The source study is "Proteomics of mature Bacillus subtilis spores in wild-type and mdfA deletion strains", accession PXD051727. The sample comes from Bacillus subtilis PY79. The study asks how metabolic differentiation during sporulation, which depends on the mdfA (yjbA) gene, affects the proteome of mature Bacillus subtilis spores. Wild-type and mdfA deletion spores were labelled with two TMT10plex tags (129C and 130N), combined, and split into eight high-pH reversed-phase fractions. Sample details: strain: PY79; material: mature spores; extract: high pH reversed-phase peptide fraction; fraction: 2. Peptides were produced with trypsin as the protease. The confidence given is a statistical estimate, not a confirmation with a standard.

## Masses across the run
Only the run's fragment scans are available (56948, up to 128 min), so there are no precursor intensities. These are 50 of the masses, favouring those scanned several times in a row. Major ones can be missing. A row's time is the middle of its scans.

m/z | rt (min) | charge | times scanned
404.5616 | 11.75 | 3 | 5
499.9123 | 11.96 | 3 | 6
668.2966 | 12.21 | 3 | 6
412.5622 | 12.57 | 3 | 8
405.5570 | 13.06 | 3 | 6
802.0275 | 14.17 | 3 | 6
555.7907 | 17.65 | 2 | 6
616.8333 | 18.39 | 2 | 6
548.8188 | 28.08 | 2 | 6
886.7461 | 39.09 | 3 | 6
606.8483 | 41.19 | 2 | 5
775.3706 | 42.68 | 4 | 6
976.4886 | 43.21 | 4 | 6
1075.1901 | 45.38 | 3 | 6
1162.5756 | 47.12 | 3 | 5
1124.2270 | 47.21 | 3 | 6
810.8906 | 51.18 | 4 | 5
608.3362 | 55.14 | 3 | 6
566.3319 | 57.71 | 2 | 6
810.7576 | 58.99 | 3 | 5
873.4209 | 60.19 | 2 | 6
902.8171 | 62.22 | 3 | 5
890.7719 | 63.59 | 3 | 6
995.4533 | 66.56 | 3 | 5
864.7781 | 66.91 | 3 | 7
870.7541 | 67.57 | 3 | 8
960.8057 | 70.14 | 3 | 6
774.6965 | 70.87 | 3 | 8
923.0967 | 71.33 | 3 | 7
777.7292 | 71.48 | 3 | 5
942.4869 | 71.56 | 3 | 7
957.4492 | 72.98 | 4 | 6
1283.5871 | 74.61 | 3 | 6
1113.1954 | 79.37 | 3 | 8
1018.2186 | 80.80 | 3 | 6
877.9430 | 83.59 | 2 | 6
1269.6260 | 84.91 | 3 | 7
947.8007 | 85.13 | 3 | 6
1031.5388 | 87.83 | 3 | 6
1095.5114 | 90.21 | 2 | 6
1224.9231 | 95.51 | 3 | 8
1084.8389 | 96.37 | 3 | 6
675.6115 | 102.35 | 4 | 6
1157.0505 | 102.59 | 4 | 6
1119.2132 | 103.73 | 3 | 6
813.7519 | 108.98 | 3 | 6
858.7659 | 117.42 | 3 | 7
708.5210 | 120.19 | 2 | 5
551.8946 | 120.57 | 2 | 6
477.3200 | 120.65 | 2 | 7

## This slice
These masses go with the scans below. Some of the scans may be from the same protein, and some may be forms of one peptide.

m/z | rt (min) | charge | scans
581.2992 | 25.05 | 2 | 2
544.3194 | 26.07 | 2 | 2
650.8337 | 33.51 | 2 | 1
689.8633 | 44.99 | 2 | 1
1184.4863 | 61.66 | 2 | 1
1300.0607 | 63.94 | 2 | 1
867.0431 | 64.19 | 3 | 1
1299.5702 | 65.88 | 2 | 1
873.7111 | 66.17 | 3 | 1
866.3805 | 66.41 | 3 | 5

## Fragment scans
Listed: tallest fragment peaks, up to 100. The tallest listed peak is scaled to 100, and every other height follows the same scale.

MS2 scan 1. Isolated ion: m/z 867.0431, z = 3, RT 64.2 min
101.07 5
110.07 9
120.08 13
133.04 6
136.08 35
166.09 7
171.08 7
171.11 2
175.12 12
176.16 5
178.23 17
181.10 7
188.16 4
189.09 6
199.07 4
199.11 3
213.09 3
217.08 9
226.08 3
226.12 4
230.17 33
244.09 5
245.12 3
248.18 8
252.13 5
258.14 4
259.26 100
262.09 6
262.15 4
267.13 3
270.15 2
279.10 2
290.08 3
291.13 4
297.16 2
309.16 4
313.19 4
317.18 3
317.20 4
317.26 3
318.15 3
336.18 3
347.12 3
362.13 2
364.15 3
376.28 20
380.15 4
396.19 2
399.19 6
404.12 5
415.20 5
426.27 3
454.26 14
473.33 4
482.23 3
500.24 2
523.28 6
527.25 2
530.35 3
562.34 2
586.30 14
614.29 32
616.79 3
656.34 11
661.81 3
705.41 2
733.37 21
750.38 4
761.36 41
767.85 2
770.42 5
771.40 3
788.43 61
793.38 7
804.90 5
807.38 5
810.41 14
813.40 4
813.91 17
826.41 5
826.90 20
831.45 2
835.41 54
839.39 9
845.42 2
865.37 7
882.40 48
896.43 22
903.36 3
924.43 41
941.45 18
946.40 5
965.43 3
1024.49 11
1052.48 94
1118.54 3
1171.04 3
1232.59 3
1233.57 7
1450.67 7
Fragment ions: {"110.07": "immonium H", "120.08": "immonium F", "133.04": "immonium C(cam)", "136.08": "immonium Y", "166.09": "y1", "230.17": "intact tag", "252.13": "PTA-H2O internal", "267.13": "y2", "270.15": "PTA internal", "317.20": "b1", "364.15": "y3-NH3", "399.19": "EPTA internal", "404.12": "C[+57.0215]EN internal", "426.27": "a2", "454.26": "b2", "500.24": "PTAET internal", "586.30": "a3", "614.29": "b3", "733.37": "a4", "761.36": "b4", "767.85": "b11-H2O++", "896.43": "a5", "924.43": "b5", "1233.57": "b8-H2O"}
Peptide call: [+229.1629]-SHC[+57.0215]FYEPTAETC[+57.0215]ENVYNTF with an M+1 precursor
Match confidence: 0.95

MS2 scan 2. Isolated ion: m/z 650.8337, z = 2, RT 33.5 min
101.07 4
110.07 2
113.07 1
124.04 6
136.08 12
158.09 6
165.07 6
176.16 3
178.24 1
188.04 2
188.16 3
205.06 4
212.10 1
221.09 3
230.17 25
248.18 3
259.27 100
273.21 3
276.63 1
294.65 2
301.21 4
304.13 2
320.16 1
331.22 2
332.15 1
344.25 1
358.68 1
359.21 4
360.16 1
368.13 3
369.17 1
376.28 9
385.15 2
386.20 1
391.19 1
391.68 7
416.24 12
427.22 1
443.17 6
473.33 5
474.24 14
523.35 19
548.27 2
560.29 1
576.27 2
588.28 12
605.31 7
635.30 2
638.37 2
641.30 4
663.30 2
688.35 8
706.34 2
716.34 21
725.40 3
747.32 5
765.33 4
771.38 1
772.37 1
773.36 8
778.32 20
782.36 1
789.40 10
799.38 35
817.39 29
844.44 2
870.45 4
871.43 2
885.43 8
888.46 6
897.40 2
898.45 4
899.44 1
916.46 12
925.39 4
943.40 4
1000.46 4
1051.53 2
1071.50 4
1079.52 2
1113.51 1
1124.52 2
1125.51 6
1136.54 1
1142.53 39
Fragment ions: {"230.17": "intact tag", "273.21": "a1", "301.21": "b1", "376.28": "y1", "416.24": "b2", "523.35": "y2", "548.27": "a3", "576.27": "b3", "635.30": "a4", "638.37": "y3", "663.30": "b4", "725.40": "y4", "778.32": "b5", "885.43": "y5", "897.40": "a6", "925.39": "b6", "1000.46": "y6"}
Peptide call: [+229.1629]-AN[+0.9840]C[+57.0215]SDFK[+229.1629]
Match confidence: 0.99

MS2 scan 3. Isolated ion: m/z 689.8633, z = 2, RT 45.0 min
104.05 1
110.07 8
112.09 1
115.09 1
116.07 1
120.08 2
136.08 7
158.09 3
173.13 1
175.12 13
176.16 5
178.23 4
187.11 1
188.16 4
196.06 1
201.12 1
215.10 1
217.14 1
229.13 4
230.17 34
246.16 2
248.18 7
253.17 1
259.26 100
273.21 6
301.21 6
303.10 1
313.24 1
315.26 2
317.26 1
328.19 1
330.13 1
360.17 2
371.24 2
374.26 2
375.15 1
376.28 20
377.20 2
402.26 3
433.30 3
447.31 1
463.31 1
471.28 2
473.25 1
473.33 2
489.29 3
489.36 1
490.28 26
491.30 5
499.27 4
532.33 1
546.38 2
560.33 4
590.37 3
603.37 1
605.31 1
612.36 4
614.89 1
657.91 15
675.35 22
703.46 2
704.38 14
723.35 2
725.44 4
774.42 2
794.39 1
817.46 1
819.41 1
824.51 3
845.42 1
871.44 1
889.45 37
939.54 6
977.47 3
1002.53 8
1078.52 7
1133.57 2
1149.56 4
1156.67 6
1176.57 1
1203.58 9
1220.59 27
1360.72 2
Fragment ions: {"104.05": "immonium M", "112.09": "immonium R-NH3", "158.09": "y1-NH3", "175.12": "y1", "229.13": "y2-NH3", "230.17": "intact tag", "246.16": "y2", "273.21": "a1", "301.21": "b1", "328.19": "VDL internal", "330.13": "DVD internal", "360.17": "y3-NH3", "374.26": "a2", "375.15": "TSAD internal", "377.20": "y3", "402.26": "b2", "471.28": "b3-H2O", "473.25": "y4-NH3", "489.29": "b3", "490.28": "y4", "532.33": "a4", "560.33": "b4", "605.31": "y5", "675.35": "b5", "704.38": "y6", "774.42": "b6", "819.41": "y7", "871.44": "b7-H2O", "889.45": "b7", "977.47": "y9", "1002.53": "b8", "1078.52": "y10", "1133.57": "b9"}
Peptide call: [+229.1629]-ATSADVDLMAR
Match confidence: 0.99

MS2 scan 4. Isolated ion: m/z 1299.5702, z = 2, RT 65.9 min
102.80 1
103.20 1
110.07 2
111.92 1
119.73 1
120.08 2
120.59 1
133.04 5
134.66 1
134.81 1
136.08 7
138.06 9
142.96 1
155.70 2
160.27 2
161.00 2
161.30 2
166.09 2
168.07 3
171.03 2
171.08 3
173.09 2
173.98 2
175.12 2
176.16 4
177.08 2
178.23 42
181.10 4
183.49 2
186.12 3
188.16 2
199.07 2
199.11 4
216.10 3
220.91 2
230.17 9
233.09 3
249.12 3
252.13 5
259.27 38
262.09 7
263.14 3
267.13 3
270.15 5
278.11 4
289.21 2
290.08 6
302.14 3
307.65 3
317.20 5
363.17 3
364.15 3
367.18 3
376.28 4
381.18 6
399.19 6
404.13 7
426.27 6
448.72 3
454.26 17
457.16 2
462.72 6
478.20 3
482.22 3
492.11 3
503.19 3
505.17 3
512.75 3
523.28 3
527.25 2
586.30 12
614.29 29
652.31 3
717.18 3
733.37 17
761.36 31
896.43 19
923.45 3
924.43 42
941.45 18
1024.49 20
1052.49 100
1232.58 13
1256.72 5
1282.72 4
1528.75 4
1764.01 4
Fragment ions: {"110.07": "immonium H", "120.08": "immonium F", "133.04": "immonium C(cam)", "136.08": "immonium Y", "166.09": "y1", "173.09": "TA internal", "181.10": "PT-H2O internal", "199.11": "PT internal", "216.10": "NT internal", "230.17": "intact tag", "249.12": "y2-H2O", "252.13": "PTA-H2O internal", "262.09": "TC[+57.0215] internal", "263.14": "VY internal", "267.13": "y2", "270.15": "PTA internal", "278.11": "YN internal", "289.21": "a1", "290.08": "C[+57.0215]E internal", "302.14": "TAE internal", "317.20": "b1", "363.17": "y3-H2O", "364.15": "y3-NH3", "399.19": "PTAE internal", "404.13": "C[+57.0215]EN internal", "426.27": "a2", "454.26": "b2", "503.19": "C[+57.0215]ENV internal", "505.17": "TC[+57.0215]EN internal", "586.30": "a3", "614.29": "b3", "652.31": "b9-H2O++", "733.37": "a4", "761.36": "b4", "896.43": "a5", "924.43": "b5", "1024.49": "a6", "1052.49": "b6", "1232.58": "b8-H2O"}
Peptide call: [+229.1629]-SHC[+57.0215]FYQPTAETC[+57.0215]ENVYNTF with an M+1 precursor
Match confidence: 0.90

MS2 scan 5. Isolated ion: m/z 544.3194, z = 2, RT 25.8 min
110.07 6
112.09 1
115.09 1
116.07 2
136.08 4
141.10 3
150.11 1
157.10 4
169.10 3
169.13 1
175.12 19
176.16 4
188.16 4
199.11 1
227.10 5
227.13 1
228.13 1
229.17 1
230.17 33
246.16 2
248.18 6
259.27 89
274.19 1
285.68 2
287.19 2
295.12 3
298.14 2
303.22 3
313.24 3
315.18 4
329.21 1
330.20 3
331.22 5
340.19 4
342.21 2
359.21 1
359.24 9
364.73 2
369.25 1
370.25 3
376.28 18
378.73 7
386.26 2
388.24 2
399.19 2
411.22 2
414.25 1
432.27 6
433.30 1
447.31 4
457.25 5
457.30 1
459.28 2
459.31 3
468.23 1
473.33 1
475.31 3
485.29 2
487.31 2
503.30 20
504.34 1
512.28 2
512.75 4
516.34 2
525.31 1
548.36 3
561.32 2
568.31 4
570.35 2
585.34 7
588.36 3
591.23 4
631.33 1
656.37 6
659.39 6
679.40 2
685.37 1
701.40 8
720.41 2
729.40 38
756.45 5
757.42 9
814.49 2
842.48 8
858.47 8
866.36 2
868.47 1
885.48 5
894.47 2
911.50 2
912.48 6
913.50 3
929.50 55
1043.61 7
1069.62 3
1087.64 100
Fragment ions: {"112.09": "immonium R-NH3", "175.12": "y1", "230.17": "intact tag", "246.16": "y2", "298.14": "APE internal", "303.22": "a1", "331.22": "b1", "340.19": "PEI internal", "342.21": "y3-NH3", "359.24": "y3", "399.19": "TAPE internal", "411.22": "APEI internal", "414.25": "b2-H2O", "432.27": "b2", "475.31": "a3", "485.29": "b3-H2O", "503.30": "b3", "568.31": "y5-NH3", "585.34": "y5", "656.37": "y6", "701.40": "a5", "729.40": "b5", "757.42": "y7", "814.49": "a6", "842.48": "b6", "1087.64": "p"}
Peptide call: [+229.1629]-TTAPEIAR
Match confidence: 0.99

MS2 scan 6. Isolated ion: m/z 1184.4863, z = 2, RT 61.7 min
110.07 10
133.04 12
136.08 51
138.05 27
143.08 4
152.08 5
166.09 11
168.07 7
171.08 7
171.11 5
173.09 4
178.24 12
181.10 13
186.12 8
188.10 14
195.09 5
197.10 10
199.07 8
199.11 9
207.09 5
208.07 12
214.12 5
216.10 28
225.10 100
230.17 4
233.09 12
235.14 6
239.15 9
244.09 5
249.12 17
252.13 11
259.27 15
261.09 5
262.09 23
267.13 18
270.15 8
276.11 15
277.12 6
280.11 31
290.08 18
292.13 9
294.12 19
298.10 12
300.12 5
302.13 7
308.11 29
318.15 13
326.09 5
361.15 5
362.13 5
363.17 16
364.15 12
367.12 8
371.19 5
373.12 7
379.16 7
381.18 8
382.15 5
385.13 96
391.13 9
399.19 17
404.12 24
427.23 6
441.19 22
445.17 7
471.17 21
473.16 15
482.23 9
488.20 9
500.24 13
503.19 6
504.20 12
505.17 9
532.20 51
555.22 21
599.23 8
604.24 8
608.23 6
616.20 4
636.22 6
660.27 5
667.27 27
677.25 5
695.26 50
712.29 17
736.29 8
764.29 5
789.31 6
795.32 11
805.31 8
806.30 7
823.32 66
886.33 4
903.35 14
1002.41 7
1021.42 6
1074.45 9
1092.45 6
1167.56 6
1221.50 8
Fragment ions: {"110.07": "immonium H", "133.04": "immonium C(cam)", "136.08": "immonium Y", "166.09": "y1", "171.11": "PT-CO internal", "173.09": "TA internal", "181.10": "PT-H2O internal", "186.12": "NV-CO internal", "188.10": "NT-CO internal", "197.10": "a2", "199.11": "PT internal", "207.09": "b2-H2O", "214.12": "NV internal", "216.10": "NT internal", "225.10": "b2", "244.09": "EN internal", "249.12": "y2-H2O", "252.13": "PTA-H2O internal", "262.09": "TC[+57.0215] internal", "267.13": "y2", "270.15": "PTA internal", "280.11": "C[+57.0215]F-CO internal", "290.08": "C[+57.0215]E internal", "292.13": "YQ internal", "298.10": "HC[+57.0215] internal", "302.13": "TAE internal", "308.11": "C[+57.0215]F internal", "361.15": "YNT-H2O internal", "363.17": "y3-H2O", "364.15": "y3-NH3", "367.12": "b3-H2O", "373.12": "ETC[+57.0215]-H2O internal", "379.16": "YNT internal", "381.18": "y3", "385.13": "b3", "391.13": "ETC[+57.0215] internal", "399.19": "PTAE internal", "404.12": "C[+57.0215]EN internal", "445.17": "HC[+57.0215]F internal", "471.17": "C[+57.0215]FY internal", "500.24": "PTAET internal", "503.19": "C[+57.0215]ENV internal", "504.20": "a4", "505.17": "TC[+57.0215]EN internal", "532.20": "b4", "599.23": "C[+57.0215]FYQ internal", "608.23": "HC[+57.0215]FY internal", "660.27": "PTAETC[+57.0215] internal", "667.27": "a5", "677.25": "b5-H2O", "695.26": "b5", "795.32": "a6", "805.31": "b6-H2O", "823.32": "b6", "903.35": "b7-NH3", "1021.42": "b8", "1074.45": "b9-H2O", "1092.45": "b9", "1221.50": "b10"}
Peptide call: SHC[+57.0215]FYQPTAETC[+57.0215]ENVYNTF
Match confidence: 0.99

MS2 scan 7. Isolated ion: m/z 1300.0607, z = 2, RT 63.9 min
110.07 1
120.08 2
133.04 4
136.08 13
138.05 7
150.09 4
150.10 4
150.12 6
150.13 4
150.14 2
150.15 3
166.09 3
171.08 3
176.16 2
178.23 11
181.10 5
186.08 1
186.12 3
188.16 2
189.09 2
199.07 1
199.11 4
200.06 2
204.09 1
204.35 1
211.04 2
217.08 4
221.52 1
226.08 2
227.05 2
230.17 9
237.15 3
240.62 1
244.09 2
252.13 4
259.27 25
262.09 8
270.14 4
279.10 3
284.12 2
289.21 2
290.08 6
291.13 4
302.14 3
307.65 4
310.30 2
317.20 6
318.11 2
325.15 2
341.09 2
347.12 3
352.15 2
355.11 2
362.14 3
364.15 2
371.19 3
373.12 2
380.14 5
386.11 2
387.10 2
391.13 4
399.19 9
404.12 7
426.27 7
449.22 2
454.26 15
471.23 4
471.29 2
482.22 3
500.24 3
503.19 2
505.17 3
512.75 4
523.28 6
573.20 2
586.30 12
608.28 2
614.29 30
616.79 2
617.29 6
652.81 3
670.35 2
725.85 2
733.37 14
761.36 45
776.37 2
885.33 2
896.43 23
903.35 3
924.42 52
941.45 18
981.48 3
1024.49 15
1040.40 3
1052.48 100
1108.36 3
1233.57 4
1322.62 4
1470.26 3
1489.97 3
Fragment ions: {"110.07": "immonium H", "120.08": "immonium F", "133.04": "immonium C(cam)", "136.08": "immonium Y", "166.09": "y1", "230.17": "intact tag", "252.13": "PTA-H2O internal", "270.14": "PTA internal", "284.12": "TAE-H2O internal", "289.21": "a1", "302.14": "TAE internal", "317.20": "b1", "364.15": "y3-NH3", "373.12": "ETC[+57.0215]-H2O internal", "386.11": "C[+57.0215]EN-H2O internal", "391.13": "ETC[+57.0215] internal", "399.19": "EPTA internal", "404.12": "C[+57.0215]EN internal", "426.27": "a2", "454.26": "b2", "500.24": "PTAET internal", "503.19": "C[+57.0215]ENV internal", "505.17": "TC[+57.0215]EN internal", "586.30": "a3", "614.29": "b3", "733.37": "a4", "761.36": "b4", "896.43": "a5", "924.42": "b5"}
Peptide call: [+229.1629]-SHC[+57.0215]FYEPTAETC[+57.0215]ENVYNTF with an M+1 precursor
Match confidence: 0.55

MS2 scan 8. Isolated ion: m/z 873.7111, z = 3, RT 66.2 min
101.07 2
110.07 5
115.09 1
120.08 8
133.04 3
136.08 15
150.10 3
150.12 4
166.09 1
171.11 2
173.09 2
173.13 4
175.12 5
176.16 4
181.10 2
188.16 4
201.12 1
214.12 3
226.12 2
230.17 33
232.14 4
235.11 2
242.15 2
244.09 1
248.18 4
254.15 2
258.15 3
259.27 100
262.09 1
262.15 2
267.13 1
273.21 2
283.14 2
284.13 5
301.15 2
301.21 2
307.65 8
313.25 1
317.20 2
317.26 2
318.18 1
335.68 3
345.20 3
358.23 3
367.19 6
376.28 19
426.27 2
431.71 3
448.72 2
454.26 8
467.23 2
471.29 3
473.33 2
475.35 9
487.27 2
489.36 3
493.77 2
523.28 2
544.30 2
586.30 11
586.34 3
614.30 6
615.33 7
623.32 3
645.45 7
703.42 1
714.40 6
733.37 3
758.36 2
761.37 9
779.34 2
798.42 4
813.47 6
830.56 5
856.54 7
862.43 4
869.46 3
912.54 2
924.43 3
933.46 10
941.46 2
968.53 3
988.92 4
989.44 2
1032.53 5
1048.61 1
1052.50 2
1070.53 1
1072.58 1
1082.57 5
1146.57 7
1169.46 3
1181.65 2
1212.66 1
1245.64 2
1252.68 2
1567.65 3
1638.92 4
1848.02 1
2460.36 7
Fragment ions: {"101.07": "immonium Q", "110.07": "immonium H", "120.08": "immonium F", "133.04": "immonium C(cam)", "136.08": "immonium Y", "166.09": "y1", "230.17": "intact tag", "267.13": "y2", "307.65": "b3++", "317.20": "b1", "426.27": "a2", "454.26": "b2", "586.30": "a3", "614.30": "b3", "733.37": "a4", "761.37": "b4", "924.43": "b5", "988.92": "b14++", "1052.50": "b6", "1169.46": "y9", "1567.65": "y13"}
Peptide call: [+229.1629]-SHC[+57.0215]FYQPTAETC[+57.0215]ENVYNTF and a sodium ion in place of a proton (+21.982 Da), position not fixed by the fragments
Match confidence: 0.75

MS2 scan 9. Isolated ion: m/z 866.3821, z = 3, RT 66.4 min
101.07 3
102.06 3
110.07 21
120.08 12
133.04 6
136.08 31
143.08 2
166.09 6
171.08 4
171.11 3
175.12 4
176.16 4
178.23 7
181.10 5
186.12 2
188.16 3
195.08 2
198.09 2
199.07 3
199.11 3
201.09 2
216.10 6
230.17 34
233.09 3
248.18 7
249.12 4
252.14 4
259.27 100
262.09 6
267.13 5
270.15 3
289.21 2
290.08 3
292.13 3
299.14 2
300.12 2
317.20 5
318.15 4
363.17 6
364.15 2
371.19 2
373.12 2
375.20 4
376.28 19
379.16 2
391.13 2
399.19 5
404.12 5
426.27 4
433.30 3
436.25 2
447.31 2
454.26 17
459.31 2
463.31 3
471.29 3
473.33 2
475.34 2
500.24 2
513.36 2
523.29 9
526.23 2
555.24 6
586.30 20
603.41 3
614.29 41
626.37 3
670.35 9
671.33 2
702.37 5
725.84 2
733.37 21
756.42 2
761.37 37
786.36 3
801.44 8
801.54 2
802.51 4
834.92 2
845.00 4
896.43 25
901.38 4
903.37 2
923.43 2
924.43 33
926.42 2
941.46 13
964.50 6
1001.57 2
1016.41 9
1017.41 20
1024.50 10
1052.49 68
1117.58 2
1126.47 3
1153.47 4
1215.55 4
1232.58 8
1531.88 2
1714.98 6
Against scan 6, the neutral mass is about 229.17 Da heavier. Recurring here: scan 6's y1 and y2. Moved by the same mass: scan 6's b2 to 454.26, b3 to 614.29, b4 to 761.37, b5 to 924.43, b6 to 1052.49.
Fragment ions: {"101.07": "immonium Q", "102.06": "immonium E", "110.07": "immonium H", "120.08": "immonium F", "133.04": "immonium C(cam)", "136.08": "immonium Y", "166.09": "y1", "230.17": "intact tag", "249.12": "y2-H2O", "252.14": "PTA-H2O internal", "267.13": "y2", "270.15": "PTA internal", "289.21": "a1", "317.20": "b1", "363.17": "y3-H2O", "364.15": "y3-NH3", "373.12": "ETC[+57.0215]-H2O internal", "379.16": "YNT internal", "391.13": "ETC[+57.0215] internal", "399.19": "PTAE internal", "404.12": "C[+57.0215]EN internal", "426.27": "a2", "436.25": "b2-H2O", "454.26": "b2", "500.24": "PTAET internal", "526.23": "y4-H2O", "586.30": "a3", "614.29": "b3", "725.84": "b10++", "733.37": "a4", "761.37": "b4", "896.43": "a5", "924.43": "b5", "1024.50": "a6", "1052.49": "b6", "1232.58": "b8-H2O"}
Peptide call: [+229.1629]-SHC[+57.0215]FYQPTAETC[+57.0215]ENVYNTF
Match confidence: 0.99

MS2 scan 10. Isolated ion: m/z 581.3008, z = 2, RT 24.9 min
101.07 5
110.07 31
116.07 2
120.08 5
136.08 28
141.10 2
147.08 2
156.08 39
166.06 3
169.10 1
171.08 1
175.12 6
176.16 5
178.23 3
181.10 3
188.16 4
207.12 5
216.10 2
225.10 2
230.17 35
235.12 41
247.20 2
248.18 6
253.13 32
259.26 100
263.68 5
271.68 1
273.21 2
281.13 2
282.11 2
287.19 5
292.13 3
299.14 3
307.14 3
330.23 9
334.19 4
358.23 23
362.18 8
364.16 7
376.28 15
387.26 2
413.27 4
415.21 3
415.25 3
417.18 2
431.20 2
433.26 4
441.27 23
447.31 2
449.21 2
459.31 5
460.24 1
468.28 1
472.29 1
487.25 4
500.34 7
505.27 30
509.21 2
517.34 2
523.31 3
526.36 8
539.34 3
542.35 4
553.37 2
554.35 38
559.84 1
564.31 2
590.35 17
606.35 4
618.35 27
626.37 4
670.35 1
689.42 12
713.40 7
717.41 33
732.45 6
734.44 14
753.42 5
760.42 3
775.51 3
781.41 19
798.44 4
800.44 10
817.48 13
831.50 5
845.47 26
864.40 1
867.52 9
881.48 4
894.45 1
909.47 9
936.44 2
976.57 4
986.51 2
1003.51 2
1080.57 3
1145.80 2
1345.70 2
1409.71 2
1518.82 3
Fragment ions: {"101.07": "immonium Q", "110.07": "immonium H", "136.08": "immonium Y", "156.08": "y1", "230.17": "intact tag", "235.12": "y2-H2O", "253.13": "y2", "330.23": "a1", "358.23": "b1", "364.16": "y3-NH3", "441.27": "b2-CH4SO", "487.25": "b2-H2O", "505.27": "b2", "554.35": "b3-CH4SO", "590.35": "a3", "618.35": "b3", "717.41": "b4-CH4SO", "753.42": "a4", "781.41": "b4", "845.47": "b5-CH4SO", "881.48": "a5", "909.47": "b5"}
Peptide call: [+229.1629]-QM[+15.9949]IYQPH
Match confidence: 0.99

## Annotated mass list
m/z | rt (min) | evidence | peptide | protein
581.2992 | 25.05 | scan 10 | [+229.1629]-QM[+15.9949]IYQPH | cwlJ
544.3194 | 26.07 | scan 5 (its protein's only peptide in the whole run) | [+229.1629]-TTAPEIAR | ytkP (rests on one peptide)
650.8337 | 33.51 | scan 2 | [+229.1629]-AN[+0.9840]C[+57.0215]SDFK[+229.1629] | cwlJ
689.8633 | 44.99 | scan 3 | [+229.1629]-ATSADVDLMAR | cwlJ
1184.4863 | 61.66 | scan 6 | SHC[+57.0215]FYQPTAETC[+57.0215]ENVYNTF | cwlJ
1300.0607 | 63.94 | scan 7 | [+229.1629]-SHC[+57.0215]FYEPTAETC[+57.0215]ENVYNTF with an M+1 precursor (uncertain) | cwlJ (or a close relative), if the peptide is right
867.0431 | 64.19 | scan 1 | [+229.1629]-SHC[+57.0215]FYEPTAETC[+57.0215]ENVYNTF with an M+1 precursor | cwlJ (or a close relative)
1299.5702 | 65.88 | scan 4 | [+229.1629]-SHC[+57.0215]FYQPTAETC[+57.0215]ENVYNTF with an M+1 precursor | cwlJ
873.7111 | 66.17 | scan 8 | [+229.1629]-SHC[+57.0215]FYQPTAETC[+57.0215]ENVYNTF with a sodium ion in place of a proton (+21.982 Da) (unlocalised) (uncertain) | cwlJ, if the peptide is right
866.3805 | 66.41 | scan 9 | [+229.1629]-SHC[+57.0215]FYQPTAETC[+57.0215]ENVYNTF | cwlJ

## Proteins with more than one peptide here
- Scans 1, 2, 3, 4, 6, 9 and 10: 5 peptides of Cell wall hydrolase CwlJ (cwlJ, P42249). These scans cover residues 6-16, 43-49, 56-62 and 124-142 of its 142 residues. 1 of the peptides could also come from a close relative. Scans 7 and 8 may belong here too.